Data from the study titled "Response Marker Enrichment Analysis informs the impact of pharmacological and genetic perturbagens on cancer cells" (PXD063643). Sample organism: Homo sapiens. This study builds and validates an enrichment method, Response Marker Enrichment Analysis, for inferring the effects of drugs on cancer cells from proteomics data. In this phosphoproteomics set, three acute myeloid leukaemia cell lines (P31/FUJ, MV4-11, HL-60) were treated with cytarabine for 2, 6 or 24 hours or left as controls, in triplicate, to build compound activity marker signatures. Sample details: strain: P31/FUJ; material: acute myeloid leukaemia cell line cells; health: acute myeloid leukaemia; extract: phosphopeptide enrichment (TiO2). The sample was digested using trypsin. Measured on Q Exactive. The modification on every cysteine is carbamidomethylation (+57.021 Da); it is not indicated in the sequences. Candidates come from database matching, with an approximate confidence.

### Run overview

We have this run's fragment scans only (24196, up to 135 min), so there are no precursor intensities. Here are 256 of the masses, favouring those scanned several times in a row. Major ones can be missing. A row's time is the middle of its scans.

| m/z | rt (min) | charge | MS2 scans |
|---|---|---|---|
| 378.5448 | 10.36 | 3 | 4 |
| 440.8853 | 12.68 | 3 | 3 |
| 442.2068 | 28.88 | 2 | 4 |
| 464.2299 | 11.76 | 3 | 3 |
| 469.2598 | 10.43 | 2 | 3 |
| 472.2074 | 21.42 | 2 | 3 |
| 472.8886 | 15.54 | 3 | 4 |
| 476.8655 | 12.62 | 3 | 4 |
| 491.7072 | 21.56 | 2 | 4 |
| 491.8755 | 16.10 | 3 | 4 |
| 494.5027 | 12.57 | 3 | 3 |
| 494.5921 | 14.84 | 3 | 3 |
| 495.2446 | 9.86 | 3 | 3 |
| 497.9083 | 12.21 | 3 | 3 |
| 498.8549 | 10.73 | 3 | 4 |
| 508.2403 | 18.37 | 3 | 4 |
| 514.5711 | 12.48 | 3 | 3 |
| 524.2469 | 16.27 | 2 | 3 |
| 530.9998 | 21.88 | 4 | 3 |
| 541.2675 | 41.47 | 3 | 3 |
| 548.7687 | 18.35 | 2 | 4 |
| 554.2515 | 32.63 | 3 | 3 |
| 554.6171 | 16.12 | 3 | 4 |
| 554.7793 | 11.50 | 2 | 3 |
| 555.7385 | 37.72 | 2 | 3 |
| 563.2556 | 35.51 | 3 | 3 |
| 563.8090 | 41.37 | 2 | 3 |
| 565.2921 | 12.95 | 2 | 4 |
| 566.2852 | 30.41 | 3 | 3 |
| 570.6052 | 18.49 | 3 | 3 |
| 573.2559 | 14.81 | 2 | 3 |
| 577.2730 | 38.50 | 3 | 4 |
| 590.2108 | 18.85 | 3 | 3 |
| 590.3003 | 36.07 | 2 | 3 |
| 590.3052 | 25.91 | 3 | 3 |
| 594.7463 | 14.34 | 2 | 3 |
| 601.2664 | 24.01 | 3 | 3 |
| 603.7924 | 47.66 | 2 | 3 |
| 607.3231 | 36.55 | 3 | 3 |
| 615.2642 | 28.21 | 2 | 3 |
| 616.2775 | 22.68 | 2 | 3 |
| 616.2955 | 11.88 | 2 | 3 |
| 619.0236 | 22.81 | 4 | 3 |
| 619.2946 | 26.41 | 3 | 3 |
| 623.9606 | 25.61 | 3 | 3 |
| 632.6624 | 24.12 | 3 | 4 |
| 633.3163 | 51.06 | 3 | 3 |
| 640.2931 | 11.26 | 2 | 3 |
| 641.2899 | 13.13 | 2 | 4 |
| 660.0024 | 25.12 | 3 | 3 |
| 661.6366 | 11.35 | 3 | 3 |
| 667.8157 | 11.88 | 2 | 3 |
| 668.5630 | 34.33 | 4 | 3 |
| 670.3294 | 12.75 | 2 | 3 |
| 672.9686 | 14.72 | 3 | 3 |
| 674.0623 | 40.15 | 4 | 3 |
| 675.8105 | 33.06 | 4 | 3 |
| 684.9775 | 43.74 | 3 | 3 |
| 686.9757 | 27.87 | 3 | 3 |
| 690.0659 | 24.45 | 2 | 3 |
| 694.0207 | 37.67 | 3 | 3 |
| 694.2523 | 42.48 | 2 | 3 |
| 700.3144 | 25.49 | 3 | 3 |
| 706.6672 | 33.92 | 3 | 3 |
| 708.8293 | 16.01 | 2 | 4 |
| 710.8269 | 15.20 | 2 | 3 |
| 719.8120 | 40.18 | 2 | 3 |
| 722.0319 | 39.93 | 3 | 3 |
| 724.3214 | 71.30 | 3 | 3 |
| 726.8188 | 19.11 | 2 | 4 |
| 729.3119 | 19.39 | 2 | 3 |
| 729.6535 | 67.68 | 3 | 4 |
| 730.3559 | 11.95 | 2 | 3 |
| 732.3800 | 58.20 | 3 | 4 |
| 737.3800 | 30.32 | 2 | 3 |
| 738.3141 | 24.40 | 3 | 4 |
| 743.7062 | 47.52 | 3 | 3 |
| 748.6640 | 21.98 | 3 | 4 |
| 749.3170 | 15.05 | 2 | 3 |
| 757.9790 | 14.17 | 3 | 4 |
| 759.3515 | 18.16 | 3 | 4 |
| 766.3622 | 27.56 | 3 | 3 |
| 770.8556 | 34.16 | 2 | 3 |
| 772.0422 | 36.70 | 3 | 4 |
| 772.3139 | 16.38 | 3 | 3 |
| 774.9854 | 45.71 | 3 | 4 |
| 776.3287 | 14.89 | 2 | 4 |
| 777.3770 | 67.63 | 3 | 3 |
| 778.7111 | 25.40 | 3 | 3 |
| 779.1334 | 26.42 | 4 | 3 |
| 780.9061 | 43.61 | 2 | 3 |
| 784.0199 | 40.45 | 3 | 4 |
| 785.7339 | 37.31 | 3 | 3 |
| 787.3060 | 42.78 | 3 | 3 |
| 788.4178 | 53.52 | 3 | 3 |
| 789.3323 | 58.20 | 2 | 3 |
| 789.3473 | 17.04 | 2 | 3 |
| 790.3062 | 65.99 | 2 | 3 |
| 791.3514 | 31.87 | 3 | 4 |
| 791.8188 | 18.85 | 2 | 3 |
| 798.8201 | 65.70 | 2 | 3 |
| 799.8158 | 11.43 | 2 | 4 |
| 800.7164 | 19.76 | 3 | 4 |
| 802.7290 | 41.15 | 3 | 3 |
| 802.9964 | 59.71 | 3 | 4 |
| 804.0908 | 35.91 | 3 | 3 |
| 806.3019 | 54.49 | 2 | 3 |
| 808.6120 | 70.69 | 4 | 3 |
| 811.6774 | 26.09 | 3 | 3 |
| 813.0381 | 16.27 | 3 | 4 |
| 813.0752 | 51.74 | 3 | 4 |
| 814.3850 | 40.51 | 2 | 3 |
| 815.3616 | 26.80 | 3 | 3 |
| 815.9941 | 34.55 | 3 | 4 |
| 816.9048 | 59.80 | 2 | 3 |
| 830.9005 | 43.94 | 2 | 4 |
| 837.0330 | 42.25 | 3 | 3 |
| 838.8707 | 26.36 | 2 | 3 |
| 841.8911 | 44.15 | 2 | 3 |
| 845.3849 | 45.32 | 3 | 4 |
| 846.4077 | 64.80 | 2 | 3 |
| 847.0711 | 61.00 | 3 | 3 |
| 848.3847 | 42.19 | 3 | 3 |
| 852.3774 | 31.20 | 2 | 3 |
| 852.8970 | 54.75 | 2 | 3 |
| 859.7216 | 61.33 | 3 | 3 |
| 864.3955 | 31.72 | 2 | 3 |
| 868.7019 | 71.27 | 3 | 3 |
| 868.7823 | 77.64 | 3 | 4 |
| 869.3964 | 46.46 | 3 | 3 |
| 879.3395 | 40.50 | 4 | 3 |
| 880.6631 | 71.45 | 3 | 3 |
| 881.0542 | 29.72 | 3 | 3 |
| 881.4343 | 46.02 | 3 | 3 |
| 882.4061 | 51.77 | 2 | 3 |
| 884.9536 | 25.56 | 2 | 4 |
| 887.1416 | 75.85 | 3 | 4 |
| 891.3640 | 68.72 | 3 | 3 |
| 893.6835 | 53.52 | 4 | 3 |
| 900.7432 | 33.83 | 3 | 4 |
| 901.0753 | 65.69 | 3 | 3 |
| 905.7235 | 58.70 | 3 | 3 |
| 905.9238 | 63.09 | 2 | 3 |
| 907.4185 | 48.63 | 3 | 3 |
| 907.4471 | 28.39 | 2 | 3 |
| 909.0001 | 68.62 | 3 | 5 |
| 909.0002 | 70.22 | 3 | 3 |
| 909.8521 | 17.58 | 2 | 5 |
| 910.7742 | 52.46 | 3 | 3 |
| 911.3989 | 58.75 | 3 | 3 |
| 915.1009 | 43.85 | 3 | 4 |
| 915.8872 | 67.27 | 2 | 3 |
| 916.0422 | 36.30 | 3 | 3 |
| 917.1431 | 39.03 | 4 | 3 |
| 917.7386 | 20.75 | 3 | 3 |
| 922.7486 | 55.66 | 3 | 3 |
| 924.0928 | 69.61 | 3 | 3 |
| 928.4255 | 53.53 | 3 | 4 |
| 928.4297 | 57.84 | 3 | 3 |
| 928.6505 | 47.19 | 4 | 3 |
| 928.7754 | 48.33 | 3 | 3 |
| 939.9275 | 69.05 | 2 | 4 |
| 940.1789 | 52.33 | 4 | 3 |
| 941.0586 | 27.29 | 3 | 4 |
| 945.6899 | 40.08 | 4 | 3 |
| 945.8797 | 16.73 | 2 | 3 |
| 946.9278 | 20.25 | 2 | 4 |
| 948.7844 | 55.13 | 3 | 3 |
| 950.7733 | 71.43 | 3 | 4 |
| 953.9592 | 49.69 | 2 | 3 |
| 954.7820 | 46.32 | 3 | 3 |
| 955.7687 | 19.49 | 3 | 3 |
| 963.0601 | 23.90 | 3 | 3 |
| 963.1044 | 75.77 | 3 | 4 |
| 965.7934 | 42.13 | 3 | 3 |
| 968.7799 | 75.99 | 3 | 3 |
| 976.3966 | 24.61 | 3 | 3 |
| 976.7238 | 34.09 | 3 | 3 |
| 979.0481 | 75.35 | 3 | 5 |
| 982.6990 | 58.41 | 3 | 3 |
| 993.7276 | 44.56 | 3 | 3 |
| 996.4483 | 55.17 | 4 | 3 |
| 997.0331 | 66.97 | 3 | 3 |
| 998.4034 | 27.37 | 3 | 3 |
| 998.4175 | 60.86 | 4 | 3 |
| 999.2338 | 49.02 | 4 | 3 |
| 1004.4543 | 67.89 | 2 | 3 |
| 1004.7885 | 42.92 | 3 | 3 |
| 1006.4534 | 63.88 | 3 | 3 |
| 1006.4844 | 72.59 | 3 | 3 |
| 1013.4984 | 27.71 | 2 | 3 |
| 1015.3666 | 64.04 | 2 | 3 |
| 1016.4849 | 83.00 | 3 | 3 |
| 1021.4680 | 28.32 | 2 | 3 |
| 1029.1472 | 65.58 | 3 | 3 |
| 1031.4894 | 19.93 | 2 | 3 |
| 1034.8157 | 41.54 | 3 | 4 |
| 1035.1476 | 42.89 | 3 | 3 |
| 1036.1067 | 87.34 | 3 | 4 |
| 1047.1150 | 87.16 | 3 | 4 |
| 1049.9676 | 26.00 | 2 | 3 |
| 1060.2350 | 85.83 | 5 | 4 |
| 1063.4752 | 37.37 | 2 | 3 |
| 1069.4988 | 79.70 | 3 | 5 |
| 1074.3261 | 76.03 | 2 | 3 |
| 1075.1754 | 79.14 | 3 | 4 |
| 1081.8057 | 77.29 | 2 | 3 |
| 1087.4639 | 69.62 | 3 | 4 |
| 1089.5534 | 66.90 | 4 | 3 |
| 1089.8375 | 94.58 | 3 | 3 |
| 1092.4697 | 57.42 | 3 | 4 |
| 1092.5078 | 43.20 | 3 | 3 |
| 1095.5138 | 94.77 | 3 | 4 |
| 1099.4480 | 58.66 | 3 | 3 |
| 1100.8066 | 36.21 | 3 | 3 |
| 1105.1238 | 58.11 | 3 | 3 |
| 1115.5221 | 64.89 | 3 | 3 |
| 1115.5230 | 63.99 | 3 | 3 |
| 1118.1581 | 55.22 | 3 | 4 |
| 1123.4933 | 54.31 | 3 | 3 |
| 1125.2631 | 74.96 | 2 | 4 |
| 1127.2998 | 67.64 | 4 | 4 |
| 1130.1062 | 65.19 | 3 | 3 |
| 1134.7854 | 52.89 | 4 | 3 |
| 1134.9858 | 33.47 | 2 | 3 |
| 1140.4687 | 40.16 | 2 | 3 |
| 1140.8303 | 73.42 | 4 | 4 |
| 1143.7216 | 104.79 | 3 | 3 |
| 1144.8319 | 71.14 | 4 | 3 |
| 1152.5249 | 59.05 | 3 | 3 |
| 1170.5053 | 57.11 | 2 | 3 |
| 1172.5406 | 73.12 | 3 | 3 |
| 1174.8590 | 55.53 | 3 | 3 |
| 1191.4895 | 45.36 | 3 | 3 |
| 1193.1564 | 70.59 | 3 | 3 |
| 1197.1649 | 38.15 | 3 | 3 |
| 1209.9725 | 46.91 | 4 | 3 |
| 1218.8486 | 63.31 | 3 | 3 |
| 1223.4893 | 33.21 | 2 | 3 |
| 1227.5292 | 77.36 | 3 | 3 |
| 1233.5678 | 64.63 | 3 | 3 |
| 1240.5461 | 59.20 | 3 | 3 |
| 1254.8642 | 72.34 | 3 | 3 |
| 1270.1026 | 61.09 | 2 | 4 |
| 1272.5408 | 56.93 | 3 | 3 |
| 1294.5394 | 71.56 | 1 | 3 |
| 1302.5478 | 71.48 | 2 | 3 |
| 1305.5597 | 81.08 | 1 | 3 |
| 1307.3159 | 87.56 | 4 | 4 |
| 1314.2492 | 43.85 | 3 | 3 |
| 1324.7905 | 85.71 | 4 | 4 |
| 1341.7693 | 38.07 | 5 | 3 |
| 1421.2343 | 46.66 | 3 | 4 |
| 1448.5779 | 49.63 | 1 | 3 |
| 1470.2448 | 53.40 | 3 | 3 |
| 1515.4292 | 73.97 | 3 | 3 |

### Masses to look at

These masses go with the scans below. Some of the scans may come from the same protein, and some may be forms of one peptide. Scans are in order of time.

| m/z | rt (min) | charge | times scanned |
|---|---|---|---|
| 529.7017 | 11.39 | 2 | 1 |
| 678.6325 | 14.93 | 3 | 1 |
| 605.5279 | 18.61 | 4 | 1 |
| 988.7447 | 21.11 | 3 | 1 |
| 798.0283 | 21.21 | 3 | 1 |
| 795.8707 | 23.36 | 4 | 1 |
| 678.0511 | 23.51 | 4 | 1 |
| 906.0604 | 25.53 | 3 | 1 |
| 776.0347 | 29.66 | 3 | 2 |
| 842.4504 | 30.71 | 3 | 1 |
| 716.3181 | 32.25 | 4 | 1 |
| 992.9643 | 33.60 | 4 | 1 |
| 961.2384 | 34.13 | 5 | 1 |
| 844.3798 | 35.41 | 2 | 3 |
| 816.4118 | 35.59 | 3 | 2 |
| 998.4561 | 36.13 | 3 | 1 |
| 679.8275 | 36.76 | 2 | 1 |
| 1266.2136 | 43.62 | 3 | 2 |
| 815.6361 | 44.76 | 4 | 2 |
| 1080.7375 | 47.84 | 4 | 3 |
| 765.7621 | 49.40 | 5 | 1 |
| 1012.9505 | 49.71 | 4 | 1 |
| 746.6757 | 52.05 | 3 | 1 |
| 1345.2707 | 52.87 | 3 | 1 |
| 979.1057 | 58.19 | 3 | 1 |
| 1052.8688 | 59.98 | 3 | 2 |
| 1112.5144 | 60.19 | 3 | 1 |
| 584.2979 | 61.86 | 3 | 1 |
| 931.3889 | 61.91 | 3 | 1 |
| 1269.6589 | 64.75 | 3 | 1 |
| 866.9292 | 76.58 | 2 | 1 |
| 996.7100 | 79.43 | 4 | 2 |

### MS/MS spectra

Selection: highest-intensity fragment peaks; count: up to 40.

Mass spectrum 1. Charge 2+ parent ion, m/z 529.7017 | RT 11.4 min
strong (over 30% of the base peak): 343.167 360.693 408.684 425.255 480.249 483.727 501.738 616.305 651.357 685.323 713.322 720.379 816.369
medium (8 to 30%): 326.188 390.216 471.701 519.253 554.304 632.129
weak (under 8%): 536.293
Peak identities:
390.216,y3
519.253,y4
616.305,y5
685.323,y6-H3PO4
343.167,y6-H3PO4++
816.369,y7-H3PO4
408.684,y7-H3PO4++
Best hit: SGMS[+79.9663]PEQSR
Probability: 0.99
Other possibilities: none found
Protein: Serine/arginine repetitive matrix protein 2 (SRRM2, Q9UQ35)

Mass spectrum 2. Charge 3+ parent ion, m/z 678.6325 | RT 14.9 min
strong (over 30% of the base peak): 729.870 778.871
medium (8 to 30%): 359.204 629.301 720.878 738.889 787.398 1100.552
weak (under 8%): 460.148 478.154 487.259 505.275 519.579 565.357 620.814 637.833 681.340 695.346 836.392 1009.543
Peak identities:
359.204,y3
778.871,y14++
836.392,y15++
478.154,b5
1009.543,y9-H3PO4
505.275,y9-H3PO4++
637.833,y12-H3PO4++
729.870,y14-H3PO4++
787.398,y15-H3PO4++
460.148,b5-H2O
Best hit: SGSMDPSGAHPSVRQT[+79.9663]PSR
Probability: 0.60
Other possibilities: SGSMDPSGAHPS[+79.9663]VRQTPSR (prob. 0.25)
These differ only in where the modification sits.
Protein: KH domain-containing, RNA-binding, signal transduction-associated protein 1 (KHDRBS1, Q07666)

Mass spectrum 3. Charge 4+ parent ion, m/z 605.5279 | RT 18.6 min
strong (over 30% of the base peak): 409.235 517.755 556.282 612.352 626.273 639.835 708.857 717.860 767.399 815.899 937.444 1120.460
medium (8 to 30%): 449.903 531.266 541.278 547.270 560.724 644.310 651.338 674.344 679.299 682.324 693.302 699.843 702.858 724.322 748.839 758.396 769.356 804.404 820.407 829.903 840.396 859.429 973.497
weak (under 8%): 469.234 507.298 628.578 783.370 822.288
Peak identities:
409.235,y3
682.324,y6
769.356,y7
840.396,y8
937.444,y9
469.234,y9++
517.755,y10++
1120.460,b10
560.724,b10++
693.302,b13++
644.310,b13-H3PO4++
820.407,b17-H3PO4++
Best hit: NLAPHHAS[+79.9663]PDPPAPPASASDPHR
Probability: 0.90
Other possibilities: none found
Protein: Nuclear receptor corepressor 2 (NCOR2, Q9Y618)

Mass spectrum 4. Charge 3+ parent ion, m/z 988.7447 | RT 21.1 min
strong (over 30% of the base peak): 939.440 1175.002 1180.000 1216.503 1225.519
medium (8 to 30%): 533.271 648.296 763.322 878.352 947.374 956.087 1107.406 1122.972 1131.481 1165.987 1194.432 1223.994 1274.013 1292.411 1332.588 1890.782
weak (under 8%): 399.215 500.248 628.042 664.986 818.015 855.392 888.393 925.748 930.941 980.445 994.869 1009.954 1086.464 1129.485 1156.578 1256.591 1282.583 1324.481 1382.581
Peak identities:
533.271,y5
648.296,y6
763.322,y7
878.352,y8
1292.411,y11
994.869,y17++
1223.994,y22++
1216.503,b22++
947.374,y9-H3PO4
1107.406,y10-H3PO4
1194.432,y11-H3PO4
1890.782,y17-H3PO4
1009.954,y18-H3PO4++
1131.481,y21-H3PO4++
1175.002,y22-H3PO4++
1225.519,y23-H3PO4++
1332.588,y25-H3PO4++
500.248,b5-H2O
956.087,prec-H3PO4+++
Best hit: MATLTSGGEKPNKDLESCS[+79.9663]DDDNQGSK
Probability: 0.90
Other possibilities: MATLTSGGEKPNKDLES[+79.9663]CSDDDNQGSK (prob. 0.10)
These differ only in where the modification sits.
Protein: G patch domain-containing protein 4 (GPATCH4, Q5T3I0)

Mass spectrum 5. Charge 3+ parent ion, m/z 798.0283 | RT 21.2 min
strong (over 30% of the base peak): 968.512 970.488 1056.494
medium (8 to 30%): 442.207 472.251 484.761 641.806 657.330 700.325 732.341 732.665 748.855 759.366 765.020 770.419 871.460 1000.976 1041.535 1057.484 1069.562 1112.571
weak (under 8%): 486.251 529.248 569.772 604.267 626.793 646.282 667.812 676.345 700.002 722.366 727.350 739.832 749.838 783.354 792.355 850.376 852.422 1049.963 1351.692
Peak identities: none made
Best hit: no reliable match

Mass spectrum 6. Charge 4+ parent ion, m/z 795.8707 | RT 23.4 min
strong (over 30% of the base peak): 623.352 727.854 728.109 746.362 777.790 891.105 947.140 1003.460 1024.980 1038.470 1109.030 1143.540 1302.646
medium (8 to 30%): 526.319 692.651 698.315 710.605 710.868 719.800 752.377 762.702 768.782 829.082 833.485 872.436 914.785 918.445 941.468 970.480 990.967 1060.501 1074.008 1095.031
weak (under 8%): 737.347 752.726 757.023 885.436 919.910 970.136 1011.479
Peak identities: none made
Best hit: no confident match

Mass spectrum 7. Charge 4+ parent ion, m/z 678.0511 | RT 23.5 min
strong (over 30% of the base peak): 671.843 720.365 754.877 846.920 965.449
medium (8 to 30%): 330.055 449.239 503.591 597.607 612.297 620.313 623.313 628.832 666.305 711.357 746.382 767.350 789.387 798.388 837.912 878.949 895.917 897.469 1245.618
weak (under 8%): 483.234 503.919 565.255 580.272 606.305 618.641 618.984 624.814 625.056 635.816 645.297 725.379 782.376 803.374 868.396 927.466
Peak identities:
565.255,y5
666.305,y6
767.350,y7
868.396,y8
965.449,y9
878.949,y17++
927.466,y18++
618.641,y18+++
Best hit: HSSS[+79.9663]PLS[+79.9663]PGGPTHLTKPTTTSSSER
Probability: 0.35
Other possibilities: HS[+79.9663]SSPLS[+79.9663]PGGPTHLTKPTTTSSSER (prob. 0.20); HS[+79.9663]SS[+79.9663]PLSPGGPTHLTKPTTTSSSER (prob. 0.15); HSS[+79.9663]SPLS[+79.9663]PGGPTHLTKPTTTSSSER (prob. 0.05)
These differ only in where the modification sits.
Protein: Nuclear receptor corepressor 2 (NCOR2, Q9Y618), if the peptide is right

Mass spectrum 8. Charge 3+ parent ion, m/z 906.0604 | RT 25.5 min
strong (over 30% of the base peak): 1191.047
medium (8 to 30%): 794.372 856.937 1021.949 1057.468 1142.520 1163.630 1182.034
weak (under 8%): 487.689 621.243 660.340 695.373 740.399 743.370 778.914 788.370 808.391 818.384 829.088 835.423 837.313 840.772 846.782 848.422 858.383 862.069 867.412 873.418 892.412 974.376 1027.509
Peak identities:
621.243,y5
837.313,y7
974.376,y8
487.689,y8++
892.412,y16++
1021.949,y19++
1057.468,y20++
1142.520,y22++
1191.047,y23++
794.372,y23+++
1182.034,y23-H2O++
Best hit: S[+79.9663]PAPGLASGDRPPSVSSVHSEGDCNR
Probability: 0.90
Other possibilities: none found
Protein: Nuclear receptor corepressor 2 (NCOR2, Q9Y618)

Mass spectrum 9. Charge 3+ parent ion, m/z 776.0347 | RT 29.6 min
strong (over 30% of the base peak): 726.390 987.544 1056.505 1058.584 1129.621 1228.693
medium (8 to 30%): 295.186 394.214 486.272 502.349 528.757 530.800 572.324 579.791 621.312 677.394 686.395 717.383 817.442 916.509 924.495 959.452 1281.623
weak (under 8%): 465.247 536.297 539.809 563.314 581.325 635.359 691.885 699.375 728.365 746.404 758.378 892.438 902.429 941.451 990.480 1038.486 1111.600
Peak identities:
486.272,y4
758.378,y7
902.429,y9
959.452,y10
1056.505,y11
528.757,y11++
1281.623,y14
941.451,y10-H2O
1038.486,y11-H2O
892.438,y19-H3PO4++
Best hit: FTPVASKFS[+79.9663]PGAPGGSGSQPNQK
Probability: 0.75
Other possibilities: FTPVAS[+79.9663]KFSPGAPGGSGSQPNQK (prob. 0.10)
These differ only in where the modification sits.
Protein: Zyxin (ZYX, Q15942)

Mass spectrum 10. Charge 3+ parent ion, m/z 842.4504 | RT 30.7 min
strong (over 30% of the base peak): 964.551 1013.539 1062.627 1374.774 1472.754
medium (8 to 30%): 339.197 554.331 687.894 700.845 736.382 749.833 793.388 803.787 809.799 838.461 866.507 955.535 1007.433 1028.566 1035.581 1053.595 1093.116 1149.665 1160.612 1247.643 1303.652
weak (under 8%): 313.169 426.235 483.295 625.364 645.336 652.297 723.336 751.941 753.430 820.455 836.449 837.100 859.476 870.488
Peak identities:
652.297,y6
723.336,y7
1160.612,y11
1247.643,y12
1472.754,y14
1013.539,y19++
838.461,b7
1053.595,b9
483.295,y5-H3PO4
554.331,y6-H3PO4
625.364,y7-H3PO4
753.430,y8-H3PO4
866.507,y9-H3PO4
1062.627,y11-H3PO4
1149.665,y12-H3PO4
1374.774,y14-H3PO4
687.894,y14-H3PO4++
751.941,y15-H3PO4++
859.476,y17-H3PO4++
964.551,y19-H3PO4++
1093.116,y21-H3PO4++
820.455,b7-H2O
1035.581,b9-H2O
809.799,prec-H3PO4+++
836.449,prec-H2O+++
426.235,int. PIQS
Best hit: ELEKPIQSKPQSPVIQAAAVS[+79.9663]PK
Probability: 0.99
Other possibilities: none found
Protein: Brefeldin A-inhibited guanine nucleotide-exchange protein 2 (ARFGEF2, Q9Y6D5)

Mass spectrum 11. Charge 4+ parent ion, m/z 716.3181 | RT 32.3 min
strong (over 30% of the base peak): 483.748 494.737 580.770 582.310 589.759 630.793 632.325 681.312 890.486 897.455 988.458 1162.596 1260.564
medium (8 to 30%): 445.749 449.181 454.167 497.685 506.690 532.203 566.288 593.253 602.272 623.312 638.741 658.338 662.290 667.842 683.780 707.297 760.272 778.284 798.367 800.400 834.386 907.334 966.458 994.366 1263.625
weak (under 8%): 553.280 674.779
Peak identities:
800.400,y7
897.455,y8
1260.564,y11
630.793,y11++
681.312,y12++
778.284,b6
506.690,b8++
966.458,y9-H3PO4
483.748,y9-H3PO4++
1162.596,y11-H3PO4
1263.625,y12-H3PO4
632.325,y12-H3PO4++
760.272,b6-H2O
907.334,b7-H2O
454.167,b7-H2O++
994.366,b8-H2O
497.685,b8-H2O++
602.272,b11-H3PO4++
Best hit: RHS[+79.9663]SETFSSTTTVTPVS[+79.9663]PSFAHNPK
Probability: 0.45
Other possibilities: RHSS[+79.9663]ETFSSTTTVTPVS[+79.9663]PSFAHNPK (prob. 0.40)
These differ only in where the modification sits.
Protein: Insulin receptor substrate 2 (IRS2, Q9Y4H2)

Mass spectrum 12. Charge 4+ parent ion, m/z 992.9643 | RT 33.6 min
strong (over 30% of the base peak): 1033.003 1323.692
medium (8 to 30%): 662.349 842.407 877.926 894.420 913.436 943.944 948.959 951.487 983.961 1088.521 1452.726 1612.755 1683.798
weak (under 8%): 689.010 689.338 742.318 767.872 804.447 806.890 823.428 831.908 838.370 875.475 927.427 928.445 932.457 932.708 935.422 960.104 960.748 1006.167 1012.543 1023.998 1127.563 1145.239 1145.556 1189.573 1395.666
Peak identities:
804.447,y7
875.475,y8
1012.543,y9
1127.563,y10
1323.692,y12
662.349,y12++
1452.726,y13
1612.755,y14
806.890,y14++
1683.798,y15
842.407,y15++
877.926,y16++
913.436,y17++
948.959,y18++
1033.003,y20++
689.010,y20+++
1189.573,y23++
1395.666,y27++
1023.998,y20-H2O++
1088.521,y21-NH3++
Best hit: GSS[+79.9663]PQNTTTPKPSVEGQQPAAAAACEPVDHAQSESILK
Probability: 0.30
Other possibilities: GSSPQNTTT[+79.9663]PKPSVEGQQPAAAAACEPVDHAQSESILK (prob. 0.30); GS[+79.9663]SPQNTTTPKPSVEGQQPAAAAACEPVDHAQSESILK (prob. 0.05); GSSPQNTT[+79.9663]TPKPSVEGQQPAAAAACEPVDHAQSESILK (prob. 0.05)
These differ only in where the modification sits.
Protein: Inverted formin-2 (INF2, Q27J81), if the peptide is right

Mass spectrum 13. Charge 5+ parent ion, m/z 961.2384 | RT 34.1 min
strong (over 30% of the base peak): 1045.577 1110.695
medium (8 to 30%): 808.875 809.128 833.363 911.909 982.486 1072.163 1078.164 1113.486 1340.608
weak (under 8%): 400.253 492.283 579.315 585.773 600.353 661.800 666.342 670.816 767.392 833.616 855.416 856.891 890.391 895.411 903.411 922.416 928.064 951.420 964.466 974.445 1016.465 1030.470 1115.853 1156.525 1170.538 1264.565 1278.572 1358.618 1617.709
Peak identities: none made
Best hit: no reliable match

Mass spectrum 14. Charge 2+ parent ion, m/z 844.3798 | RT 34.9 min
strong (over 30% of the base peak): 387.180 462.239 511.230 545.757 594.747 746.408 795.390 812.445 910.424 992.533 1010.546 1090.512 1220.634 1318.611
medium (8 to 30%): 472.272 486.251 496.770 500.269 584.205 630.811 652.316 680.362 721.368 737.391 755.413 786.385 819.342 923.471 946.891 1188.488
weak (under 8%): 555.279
Peak identities:
910.424,y7
1188.488,y9
594.747,y9++
387.180,b4
500.269,b5
486.251,y4-H3PO4
812.445,y7-H3PO4
1090.512,y9-H3PO4
545.757,y9-H3PO4++
630.811,y11-H3PO4++
680.362,b7-H3PO4
1318.611,b12-H3PO4
472.272,a5
795.390,prec-H3PO4++
Best hit: ISEGLPT[+79.9663]PTKMT[+79.9663]PR
Probability: 0.90
Other possibilities: none found
Protein: Retinoblastoma-associated protein (RB1, P06400)

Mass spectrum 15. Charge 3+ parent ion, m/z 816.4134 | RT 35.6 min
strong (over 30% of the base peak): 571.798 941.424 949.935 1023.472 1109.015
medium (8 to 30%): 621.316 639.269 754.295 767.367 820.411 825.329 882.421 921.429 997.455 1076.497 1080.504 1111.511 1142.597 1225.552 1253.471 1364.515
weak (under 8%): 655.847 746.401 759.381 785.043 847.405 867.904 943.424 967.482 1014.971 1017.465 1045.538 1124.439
Peak identities:
746.401,y6
1045.538,y9
1142.597,y10
571.798,y10++
655.847,y12++
1080.504,y19++
Best hit: AKSELTLT[+79.9663]PDPAPPMAHSPLHR with an M+1 precursor
Probability: 0.30
Other possibilities: AKS[+79.9663]ELTLTPDPAPPMAHSPLHR with an M+1 precursor (prob. 0.15); AKSELT[+79.9663]LTPDPAPPMAHSPLHR with an M+1 precursor (prob. 0.10)
These differ only in where the modification sits.
Protein: Sphingosine kinase 2 (SPHK2, Q9NRA0), if the peptide is right

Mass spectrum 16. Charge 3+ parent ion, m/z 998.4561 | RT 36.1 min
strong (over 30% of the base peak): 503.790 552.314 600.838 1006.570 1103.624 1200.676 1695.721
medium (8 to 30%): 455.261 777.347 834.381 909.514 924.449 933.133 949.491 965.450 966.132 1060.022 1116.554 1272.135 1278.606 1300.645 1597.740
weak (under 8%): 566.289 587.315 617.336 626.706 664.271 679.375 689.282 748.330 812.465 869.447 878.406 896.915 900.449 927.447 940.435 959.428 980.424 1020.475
Peak identities:
587.315,y5
812.465,y7
909.514,y8
455.261,y8++
1006.570,y9
503.790,y9++
1103.624,y10
552.314,y10++
1200.676,y11
600.838,y11++
1060.022,y20++
1116.554,y21++
1272.135,y24-H3PO4++
1300.645,y25-H3PO4++
664.271,b6-H3PO4
777.347,b7-H3PO4
878.406,b8-H3PO4
748.330,b14-H3PO4++
1695.721,b16-H3PO4
Best hit: S[+79.9663]KGS[+79.9663]LEITESQSADAEPPPPPKPDLSR
Probability: 0.90
Other possibilities: none found
Protein: Palmitoyltransferase ZDHHC5 (ZDHHC5, Q9C0B5)

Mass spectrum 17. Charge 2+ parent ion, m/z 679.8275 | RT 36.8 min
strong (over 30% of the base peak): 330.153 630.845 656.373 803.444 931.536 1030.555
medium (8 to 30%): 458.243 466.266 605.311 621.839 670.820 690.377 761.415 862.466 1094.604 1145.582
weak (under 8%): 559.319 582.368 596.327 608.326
Peak identities:
559.319,y5
656.373,y6
803.444,y7
931.536,y8
466.266,y8++
1094.604,y9
596.327,y10++
458.243,b4-H3PO4
605.311,b5-H3PO4
630.845,prec-H3PO4++
670.820,prec-H2O++
Best hit: S[+79.9663]PYKFPSSPLR
Probability: 0.99
Other possibilities: none found
Protein: Retinoblastoma-associated protein (RB1, P06400)

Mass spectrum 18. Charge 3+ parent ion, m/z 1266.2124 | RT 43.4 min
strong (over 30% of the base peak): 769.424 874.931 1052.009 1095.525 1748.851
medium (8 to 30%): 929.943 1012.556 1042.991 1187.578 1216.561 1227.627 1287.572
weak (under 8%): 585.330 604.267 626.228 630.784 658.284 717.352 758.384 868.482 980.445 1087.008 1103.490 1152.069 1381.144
Peak identities:
585.330,y5
769.424,y7
868.482,y8
1012.556,y10
1227.627,y12
1748.851,y17
874.931,y17++
1052.009,y20++
1095.525,y21++
1152.069,y22++
1187.578,y23++
929.943,y18-H2O++
1042.991,y20-H2O++
1087.008,y21-NH3++
1381.144,y27-NH3++
Best hit: VADSSS[+79.9663]FDEDSSDALSPEQPASHESQGSVPSPLEAR with an M+1 precursor
Probability: 0.20
Other possibilities: VADSS[+79.9663]SFDEDSSDALSPEQPASHESQGSVPSPLEAR with an M+1 precursor (prob. 0.20); VADS[+79.9663]SSFDEDSSDALSPEQPASHESQGSVPSPLEAR with an M+1 precursor (prob. 0.20); VADSSSFDEDS[+79.9663]SDALSPEQPASHESQGSVPSPLEAR with an M+1 precursor (prob. 0.20)
These differ only in where the modification sits.
Protein: Myocardin-related transcription factor A (MRTFA, Q969V6), if the peptide is right

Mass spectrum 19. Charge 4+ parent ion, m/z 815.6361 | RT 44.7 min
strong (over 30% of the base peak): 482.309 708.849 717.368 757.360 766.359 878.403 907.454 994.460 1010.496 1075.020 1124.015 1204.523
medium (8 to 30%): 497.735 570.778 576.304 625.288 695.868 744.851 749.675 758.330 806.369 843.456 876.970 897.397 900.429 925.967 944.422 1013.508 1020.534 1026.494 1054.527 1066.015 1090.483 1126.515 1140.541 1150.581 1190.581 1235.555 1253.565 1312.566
Peak identities:
897.397,y8
994.460,y9
497.735,y9++
1190.581,y11
1124.015,y20++
749.675,y20+++
900.429,b9
1013.508,b10
1026.494,y19-H3PO4++
1075.020,y20-H3PO4++
Best hit: MGQAPSQSLLPPAQDQPRS[+79.9663]PVPSAFSDQSR
Probability: 0.60
Other possibilities: none found
Protein: Serine/arginine repetitive matrix protein 2 (SRRM2, Q9UQ35), if the peptide is right

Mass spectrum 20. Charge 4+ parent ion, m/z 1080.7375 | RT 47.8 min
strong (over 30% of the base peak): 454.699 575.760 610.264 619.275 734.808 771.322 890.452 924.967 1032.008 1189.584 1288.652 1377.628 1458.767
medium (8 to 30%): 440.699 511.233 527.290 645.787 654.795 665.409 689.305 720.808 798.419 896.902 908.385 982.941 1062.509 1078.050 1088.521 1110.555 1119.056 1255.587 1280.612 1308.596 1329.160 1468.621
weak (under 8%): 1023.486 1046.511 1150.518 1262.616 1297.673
Peak identities:
771.322,b7
908.385,b8
454.699,b8++
511.233,b9++
1150.518,b10
575.760,b10++
619.275,b11++
1308.596,b12
654.795,b12++
1468.621,b13
734.808,b13++
896.902,b16++
665.409,y6-H3PO4
1255.587,y10-H3PO4
1329.160,y23-H3PO4++
610.264,b11-H2O++
645.787,b12-H2O++
Best hit: DREGPTDHLESACPLNLPLQNNHTAADM[+15.9949]YLS[+79.9663]PVRS[+79.9663]PK
Probability: 0.65
Other possibilities: DREGPTDHLESACPLNLPLQNNHTAADM[+15.9949]Y[+79.9663]LSPVRS[+79.9663]PK (prob. 0.10); DREGPTDHLESACPLNLPLQNNHT[+79.9663]AADM[+15.9949]YLSPVRS[+79.9663]PK (prob. 0.10)
These differ only in where the modification sits.
Protein: Retinoblastoma-associated protein (RB1, P06400)

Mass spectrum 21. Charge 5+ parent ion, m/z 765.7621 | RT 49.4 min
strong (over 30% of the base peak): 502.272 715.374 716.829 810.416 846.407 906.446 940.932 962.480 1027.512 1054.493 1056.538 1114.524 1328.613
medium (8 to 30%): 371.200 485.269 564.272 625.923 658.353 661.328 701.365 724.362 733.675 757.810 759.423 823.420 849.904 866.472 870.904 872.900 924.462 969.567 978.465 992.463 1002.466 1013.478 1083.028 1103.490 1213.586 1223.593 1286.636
Peak identities:
502.272,y4
658.353,y6
715.374,y7
846.407,y8
1056.538,y10
1286.636,y12
810.416,y15++
1002.466,b20++
1103.490,b22++
1054.493,b22-H3PO4++
661.328,int. PHVTEP
Best hit: NIS[+79.9663]AGSLGSLLGHHHGQGAESDPHVTEPLMGGVPETR
Probability: 0.20
Other possibilities: NISAGS[+79.9663]LGSLLGHHHGQGAESDPHVTEPLMGGVPETR (prob. 0.20); NISAGSLGS[+79.9663]LLGHHHGQGAESDPHVTEPLMGGVPETR (prob. 0.15); NISAGSLGSLLGHHHGQGAES[+79.9663]DPHVTEPLMGGVPETR (prob. 0.05)
These differ only in where the modification sits.
Protein: Anion exchange protein 2 (SLC4A2, P04920), if the peptide is right

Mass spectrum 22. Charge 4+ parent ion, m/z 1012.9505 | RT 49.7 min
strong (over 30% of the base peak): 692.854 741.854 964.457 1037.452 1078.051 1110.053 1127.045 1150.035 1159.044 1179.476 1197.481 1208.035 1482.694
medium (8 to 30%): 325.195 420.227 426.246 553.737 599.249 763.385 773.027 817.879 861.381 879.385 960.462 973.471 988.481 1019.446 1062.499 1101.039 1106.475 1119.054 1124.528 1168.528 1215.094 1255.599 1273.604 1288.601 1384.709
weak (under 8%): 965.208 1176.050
Peak identities:
763.385,y6
1208.035,y20++
879.385,b8
1037.452,b10
1197.481,b11
599.249,b11++
817.879,b15++
1101.039,b20++
1255.599,b23++
1159.044,y20-H3PO4++
861.381,b8-H2O
1019.446,b10-H2O
1179.476,b11-H2O
Best hit: EGPTDHLESACPLNLPLQNNHTAADM[+15.9949]YLS[+79.9663]PVRS[+79.9663]PK
Probability: 0.35
Other possibilities: EGPTDHLESACPLNLPLQNNHTAADM[+15.9949]Y[+79.9663]LSPVRS[+79.9663]PK (prob. 0.15); EGPTDHLESACPLNLPLQNNHT[+79.9663]AADM[+15.9949]YLSPVRS[+79.9663]PK (prob. 0.05)
These differ only in where the modification sits.
Protein: Retinoblastoma-associated protein (RB1, P06400), if the peptide is right

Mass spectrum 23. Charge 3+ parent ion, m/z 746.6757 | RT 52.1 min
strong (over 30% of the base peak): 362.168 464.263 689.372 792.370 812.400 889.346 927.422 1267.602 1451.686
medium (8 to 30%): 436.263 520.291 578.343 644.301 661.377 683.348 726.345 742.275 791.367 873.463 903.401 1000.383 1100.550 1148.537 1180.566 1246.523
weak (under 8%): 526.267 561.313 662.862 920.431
Peak identities:
520.291,y4
683.348,y5
812.400,y6
927.422,y7
464.263,b4
561.313,b5
689.372,b6
873.463,b8
1180.566,y10-H2O
1267.602,y11-H3PO4
1451.686,y13-H3PO4
726.345,y13-H3PO4++
1100.550,b11-H3PO4
436.263,a4
661.377,a6
Best hit: [-17.0265]-QRPVPQPSS[+79.9663]ASLDEYTLMR
Probability: 0.50
Other possibilities: [-17.0265]-QRPVPQPSSAS[+79.9663]LDEYTLMR (prob. 0.30); [-17.0265]-QRPVPQPS[+79.9663]SASLDEYTLMR (prob. 0.10)
These differ only in where the modification sits.
Protein: Insulin receptor substrate 2 (IRS2, Q9Y4H2)

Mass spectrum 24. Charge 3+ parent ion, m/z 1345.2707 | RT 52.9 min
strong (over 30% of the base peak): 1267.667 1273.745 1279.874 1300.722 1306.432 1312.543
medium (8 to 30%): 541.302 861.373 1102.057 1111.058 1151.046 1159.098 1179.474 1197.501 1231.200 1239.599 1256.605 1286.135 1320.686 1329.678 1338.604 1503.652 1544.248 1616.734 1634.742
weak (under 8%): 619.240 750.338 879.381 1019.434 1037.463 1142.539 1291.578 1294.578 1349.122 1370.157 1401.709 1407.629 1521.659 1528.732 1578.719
Peak identities:
1370.157,y23++
750.338,b7
879.381,b8
1037.463,b10
1197.501,b11
1407.629,b13
1521.659,b14
1634.742,b15
1239.599,y10-H3PO4
1151.046,y20-H3PO4++
1528.732,y27-H3PO4++
619.240,b6-H2O
861.373,b8-H2O
1019.434,b10-H2O
1179.474,b11-H2O
1503.652,b14-H2O
1616.734,b15-H2O
Best hit: EGPTDHLESACPLNLPLQNNHTAADMYLS[+79.9663]PVRS[+79.9663]PK with an M+1 precursor
Probability: 0.65
Other possibilities: EGPTDHLESACPLNLPLQNNHTAADMY[+79.9663]LSPVRS[+79.9663]PK with an M+1 precursor (prob. 0.10); EGPTDHLESACPLNLPLQNNHTAADMY[+79.9663]LS[+79.9663]PVRSPK with an M+1 precursor (prob. 0.05)
These differ only in where the modification sits.
Protein: Retinoblastoma-associated protein (RB1, P06400)

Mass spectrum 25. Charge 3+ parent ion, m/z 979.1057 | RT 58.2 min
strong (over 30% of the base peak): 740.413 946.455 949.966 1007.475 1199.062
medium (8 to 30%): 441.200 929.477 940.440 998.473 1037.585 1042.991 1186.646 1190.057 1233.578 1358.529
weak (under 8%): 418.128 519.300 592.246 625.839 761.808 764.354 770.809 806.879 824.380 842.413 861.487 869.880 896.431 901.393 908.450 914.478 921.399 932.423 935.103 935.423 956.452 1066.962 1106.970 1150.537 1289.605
Peak identities:
861.487,y7
1186.646,y10
740.413,y12++
842.413,b8
998.473,y17-H3PO4++
1190.057,y21-H3PO4++
1233.578,y22-H3PO4++
824.380,b8-H2O
1358.529,b13-H3PO4
946.455,prec-H3PO4+++
Best hit: DKQSPSQAN[+0.9840]GCS[+79.9663]DHRPIDILEMLSR
Probability: 0.55
Other possibilities: none found
Protein: mRNA-decapping enzyme 1A (DCP1A, Q9NPI6), if the peptide is right

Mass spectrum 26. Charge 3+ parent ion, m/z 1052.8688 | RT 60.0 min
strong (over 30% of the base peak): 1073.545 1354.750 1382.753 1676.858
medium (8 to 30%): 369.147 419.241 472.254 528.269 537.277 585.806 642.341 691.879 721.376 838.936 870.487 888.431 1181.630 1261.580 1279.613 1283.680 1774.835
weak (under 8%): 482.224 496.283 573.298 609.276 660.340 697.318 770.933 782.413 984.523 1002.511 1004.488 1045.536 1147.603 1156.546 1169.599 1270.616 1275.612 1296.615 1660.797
Peak identities:
472.254,y4
573.298,y5
660.340,y6
870.487,y8
984.523,y9
1774.835,y16
1275.612,y24++
721.376,b6
1002.511,b9
1073.545,b10
537.277,b10++
585.806,b11++
1283.680,b12
642.341,b12++
1382.753,b13
691.879,b13++
1261.580,y11-H2O
1296.615,y12-H3PO4
1660.797,y15-NH3
1676.858,y16-H3PO4
838.936,y16-H3PO4++
528.269,b10-H2O++
1354.750,a13
Best hit: RPQQPNPPSAPLVPGLLDQS[+79.9663]NPLSTPMPK
Probability: 0.90
Other possibilities: none found
Protein: General transcription factor 3C polypeptide 2 (GTF3C2, Q8WUA4)

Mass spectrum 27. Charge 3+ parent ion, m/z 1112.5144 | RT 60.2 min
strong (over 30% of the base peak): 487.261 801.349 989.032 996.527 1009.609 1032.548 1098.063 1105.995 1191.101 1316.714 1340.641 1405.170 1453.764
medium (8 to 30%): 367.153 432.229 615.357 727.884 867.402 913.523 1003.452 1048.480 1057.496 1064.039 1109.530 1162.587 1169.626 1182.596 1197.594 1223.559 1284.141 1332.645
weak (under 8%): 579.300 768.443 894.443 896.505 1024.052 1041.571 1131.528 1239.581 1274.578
Peak identities:
913.523,y8
1041.571,y9
1169.626,y10
1316.714,y11
1453.764,y12
989.032,y17++
1032.548,y18++
1098.063,y19++
1162.587,y20++
1191.101,y21++
768.443,y7-NH3
896.505,y8-NH3
1024.052,y18-NH3++
1182.596,y21-NH3++
1340.641,y24-NH3++
Best hit: EVTT[+79.9663]GADSNGEMSPAELLHFQQQQALQVAR
Probability: 0.35
Other possibilities: EVT[+79.9663]TGADSNGEMSPAELLHFQQQQALQVAR (prob. 0.35); EVTTGADS[+79.9663]NGEMSPAELLHFQQQQALQVAR (prob. 0.20)
These differ only in where the modification sits.
Protein: Forkhead box protein P4 (FOXP4, Q8IVH2)

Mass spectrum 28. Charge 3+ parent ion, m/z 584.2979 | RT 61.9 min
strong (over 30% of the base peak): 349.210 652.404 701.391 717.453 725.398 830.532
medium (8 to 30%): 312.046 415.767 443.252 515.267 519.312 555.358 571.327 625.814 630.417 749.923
Peak identities:
630.417,y5
717.453,y6
830.532,y7
415.767,y7++
701.391,y12++
749.923,y13++
555.358,y10-H3PO4++
652.404,y12-H3PO4++
443.252,int. LLSE
Best hit: AT[+79.9663]PPPS[+79.9663]PLLSELLKK
Probability: 0.90
Other possibilities: none found
Protein: Isoform 2 of Bromodomain-containing protein 8 (BRD8, Q9H0E9-2) (or a close relative)

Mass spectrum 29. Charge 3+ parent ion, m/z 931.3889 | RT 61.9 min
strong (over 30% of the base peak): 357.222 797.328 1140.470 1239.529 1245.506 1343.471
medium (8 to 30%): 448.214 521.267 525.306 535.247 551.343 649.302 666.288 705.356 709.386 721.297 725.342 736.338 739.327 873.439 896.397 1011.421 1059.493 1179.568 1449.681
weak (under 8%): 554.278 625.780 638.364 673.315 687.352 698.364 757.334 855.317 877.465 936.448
Peak identities:
448.214,y4
535.247,y5
666.288,y6
797.328,y7
896.397,y8
1011.421,y9
1140.470,y10
1239.529,y11
1449.681,y13
725.342,y13++
1343.471,b11
1245.506,b11-H3PO4
554.278,int. PIVED
Best hit: RGTS[+79.9663]LMEDDEEPIVEDVMMSSEGR
Probability: 0.55
Other possibilities: RGT[+79.9663]SLMEDDEEPIVEDVMMSSEGR (prob. 0.30)
These differ only in where the modification sits.
Protein: Cohesin subunit SA-2 (STAG2, Q8N3U4)

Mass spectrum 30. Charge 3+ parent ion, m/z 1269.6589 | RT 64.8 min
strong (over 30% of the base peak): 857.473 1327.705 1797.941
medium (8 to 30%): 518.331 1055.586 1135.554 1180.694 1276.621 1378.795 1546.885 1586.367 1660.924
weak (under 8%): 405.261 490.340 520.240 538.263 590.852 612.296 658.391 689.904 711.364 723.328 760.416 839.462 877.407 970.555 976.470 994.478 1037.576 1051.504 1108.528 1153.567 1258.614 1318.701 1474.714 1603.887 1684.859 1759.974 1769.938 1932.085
Peak identities:
760.416,y8
857.473,y9
970.555,y10
1180.694,y12
590.852,y12++
1378.795,y14
689.904,y14++
1546.885,y16
1603.887,y17
1660.924,y18
1759.974,y19
1932.085,y21
1327.705,y29++
1586.367,y34++
1153.567,b11
839.462,y9-H2O
1318.701,y29-H2O++
538.263,b6-H3PO4
1055.586,b11-H3PO4
1135.554,b11-H2O
518.331,int. PPPLL
Best hit: AS[+79.9663]PATQPPPLLPPSATGPDATVGGPAPTPLLPPSATASVK
Probability: 0.65
Other possibilities: ASPAT[+79.9663]QPPPLLPPSATGPDATVGGPAPTPLLPPSATASVK (prob. 0.25)
These differ only in where the modification sits.
Protein: KH domain-containing, RNA-binding, signal transduction-associated protein 1 (KHDRBS1, Q07666)

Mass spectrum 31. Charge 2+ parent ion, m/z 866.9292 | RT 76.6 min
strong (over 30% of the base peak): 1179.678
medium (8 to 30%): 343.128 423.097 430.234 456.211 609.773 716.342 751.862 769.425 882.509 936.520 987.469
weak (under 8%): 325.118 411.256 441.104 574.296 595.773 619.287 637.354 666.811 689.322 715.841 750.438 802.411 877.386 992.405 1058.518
Peak identities:
769.425,y6
882.509,y7
1179.678,y10
441.104,b4
343.128,b4-H3PO4
423.097,b4-H2O
456.211,b5-H3PO4
637.354,int. PSILPE
Best hit: S[+79.9663]GSELPSILPEIWPK
Probability: 0.75
Other possibilities: SGS[+79.9663]ELPSILPEIWPK (prob. 0.15)
These differ only in where the modification sits.
Protein: Sororin (CDCA5, Q96FF9)

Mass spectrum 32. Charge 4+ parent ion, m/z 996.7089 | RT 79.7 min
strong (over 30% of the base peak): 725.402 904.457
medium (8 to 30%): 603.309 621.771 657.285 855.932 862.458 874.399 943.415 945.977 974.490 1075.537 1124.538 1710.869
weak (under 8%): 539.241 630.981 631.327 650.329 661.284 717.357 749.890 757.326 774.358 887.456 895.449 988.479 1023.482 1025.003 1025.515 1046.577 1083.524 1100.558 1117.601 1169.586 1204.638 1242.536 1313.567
Peak identities:
725.402,y7
862.458,y8
1046.577,y10
1117.601,y11
1204.638,y12
749.890,y14++
1710.869,y16
855.932,y16++
904.457,y17++
603.309,y17+++
1023.482,y19++
1124.538,y21++
895.449,y17-H2O++
945.977,y18-H3PO4++
974.490,y19-H3PO4++
1025.003,y20-H3PO4++
1075.537,y21-H3PO4++
Best hit: LLPN[+0.9840]GDY[+79.9663]LNVSPSDAVTTGT[+79.9663]PPDFFSAALHPGGEPLR
Probability: 0.45
Other possibilities: LLPNGDYLNVS[+79.9663]PSDAVTTGT[+79.9663]PPDFFSAALHPGGEPLR with an M+1 precursor (prob. 0.20); LLPNGDY[+79.9663]LNVSPSDAVTTGT[+79.9663]PPDFFSAALHPGGEPLR with an M+1 precursor (prob. 0.10); LLPNGDY[+79.9663]LN[+0.9840]VSPSDAVTTGT[+79.9663]PPDFFSAALHPGGEPLR (prob. 0.10)
Protein: Insulin receptor substrate 2 (IRS2, Q9Y4H2)

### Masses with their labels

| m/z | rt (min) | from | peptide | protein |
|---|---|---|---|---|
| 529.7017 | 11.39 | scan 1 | SGMS[+79.9663]PEQSR | SRRM2 |
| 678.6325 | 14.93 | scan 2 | SGSMDPSGAHPSVRQT[+79.9663]PSR (site uncertain) | KHDRBS1 |
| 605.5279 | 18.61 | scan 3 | NLAPHHAS[+79.9663]PDPPAPPASASDPHR | NCOR2 |
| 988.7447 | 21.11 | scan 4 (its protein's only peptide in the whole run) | MATLTSGGEKPNKDLESCS[+79.9663]DDDNQGSK (site uncertain) | GPATCH4 (rests on one peptide) |
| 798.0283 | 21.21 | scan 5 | no label | - |
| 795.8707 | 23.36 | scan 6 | no label | - |
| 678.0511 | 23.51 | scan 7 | HSSS[+79.9663]PLS[+79.9663]PGGPTHLTKPTTTSSSER (only a guess) | NCOR2, if the peptide is right |
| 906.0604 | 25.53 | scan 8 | S[+79.9663]PAPGLASGDRPPSVSSVHSEGDCNR | NCOR2 |
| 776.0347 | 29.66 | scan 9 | FTPVASKFS[+79.9663]PGAPGGSGSQPNQK (site uncertain) | ZYX |
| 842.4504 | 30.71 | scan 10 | ELEKPIQSKPQSPVIQAAAVS[+79.9663]PK | ARFGEF2 |
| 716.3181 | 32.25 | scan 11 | RHS[+79.9663]SETFSSTTTVTPVS[+79.9663]PSFAHNPK (site uncertain) | IRS2 |
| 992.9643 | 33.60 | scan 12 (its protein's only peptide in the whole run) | GSS[+79.9663]PQNTTTPKPSVEGQQPAAAAACEPVDHAQSESILK (only a guess) | INF2, if the peptide is right (rests on one peptide) |
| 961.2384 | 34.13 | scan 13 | no label | - |
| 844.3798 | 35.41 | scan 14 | ISEGLPT[+79.9663]PTKMT[+79.9663]PR | RB1 |
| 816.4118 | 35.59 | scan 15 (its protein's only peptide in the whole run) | AKSELTLT[+79.9663]PDPAPPMAHSPLHR with an M+1 precursor (only a guess) | SPHK2, if the peptide is right (rests on one peptide) |
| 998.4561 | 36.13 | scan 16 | S[+79.9663]KGS[+79.9663]LEITESQSADAEPPPPPKPDLSR | ZDHHC5 |
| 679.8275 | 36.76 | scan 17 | S[+79.9663]PYKFPSSPLR | RB1 |
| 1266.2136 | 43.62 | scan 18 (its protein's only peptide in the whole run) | VADSSS[+79.9663]FDEDSSDALSPEQPASHESQGSVPSPLEAR with an M+1 precursor (only a guess) | MRTFA, if the peptide is right (rests on one peptide) |
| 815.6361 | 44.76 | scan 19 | MGQAPSQSLLPPAQDQPRS[+79.9663]PVPSAFSDQSR (uncertain) | SRRM2, if the peptide is right |
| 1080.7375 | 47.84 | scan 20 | DREGPTDHLESACPLNLPLQNNHTAADM[+15.9949]YLS[+79.9663]PVRS[+79.9663]PK (site uncertain) | RB1 |
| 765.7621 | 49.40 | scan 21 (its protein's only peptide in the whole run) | NIS[+79.9663]AGSLGSLLGHHHGQGAESDPHVTEPLMGGVPETR (only a guess) | SLC4A2, if the peptide is right (rests on one peptide) |
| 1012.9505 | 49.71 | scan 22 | EGPTDHLESACPLNLPLQNNHTAADM[+15.9949]YLS[+79.9663]PVRS[+79.9663]PK (only a guess) | RB1, if the peptide is right |
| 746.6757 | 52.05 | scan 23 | [-17.0265]-QRPVPQPSS[+79.9663]ASLDEYTLMR (site uncertain) | IRS2 |
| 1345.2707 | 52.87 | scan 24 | EGPTDHLESACPLNLPLQNNHTAADMYLS[+79.9663]PVRS[+79.9663]PK with an M+1 precursor (site uncertain) | RB1 |
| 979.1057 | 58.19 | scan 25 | DKQSPSQAN[+0.9840]GCS[+79.9663]DHRPIDILEMLSR (uncertain) | DCP1A, if the peptide is right |
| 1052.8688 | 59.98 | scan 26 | RPQQPNPPSAPLVPGLLDQS[+79.9663]NPLSTPMPK | GTF3C2 |
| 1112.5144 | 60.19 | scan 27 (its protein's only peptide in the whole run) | EVTT[+79.9663]GADSNGEMSPAELLHFQQQQALQVAR (site uncertain) | FOXP4 (rests on one peptide) |
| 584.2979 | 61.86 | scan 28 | AT[+79.9663]PPPS[+79.9663]PLLSELLKK | BRD8 (or a close relative) |
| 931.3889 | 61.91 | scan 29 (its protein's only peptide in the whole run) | RGTS[+79.9663]LMEDDEEPIVEDVMMSSEGR (site uncertain) | STAG2 (rests on one peptide) |
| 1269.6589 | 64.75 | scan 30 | AS[+79.9663]PATQPPPLLPPSATGPDATVGGPAPTPLLPPSATASVK (site uncertain) | KHDRBS1 |
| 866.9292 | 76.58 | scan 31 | S[+79.9663]GSELPSILPEIWPK (site uncertain) | CDCA5 |
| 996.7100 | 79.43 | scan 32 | LLPN[+0.9840]GDY[+79.9663]LNVSPSDAVTTGT[+79.9663]PPDFFSAALHPGGEPLR (modification uncertain) | IRS2 |

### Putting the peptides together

- Scans 2 and 30: 2 peptides of KH domain-containing, RNA-binding, signal transduction-associated protein 1 (KHDRBS1, Q07666). These scans cover residues 18-36 and 57-96 of its 443 residues.
- Scans 3 and 8: 2 peptides of Nuclear receptor corepressor 2 (NCOR2, Q9Y618). These scans cover residues 1998-2020 and 2413-2438 of its 2514 residues. Scan 7 may belong here too.
- Scans 11, 23 and 32: 3 peptides of Insulin receptor substrate 2 (IRS2, Q9Y4H2). These scans cover residues 584-602, 760-796 and 1146-1170 of its 1338 residues.
- Scans 14, 17, 20 and 24: 4 peptides of Retinoblastoma-associated protein (RB1, P06400). These scans cover residues 578-614, 788-798 and 815-828 of its 928 residues. Scan 22 may belong here too.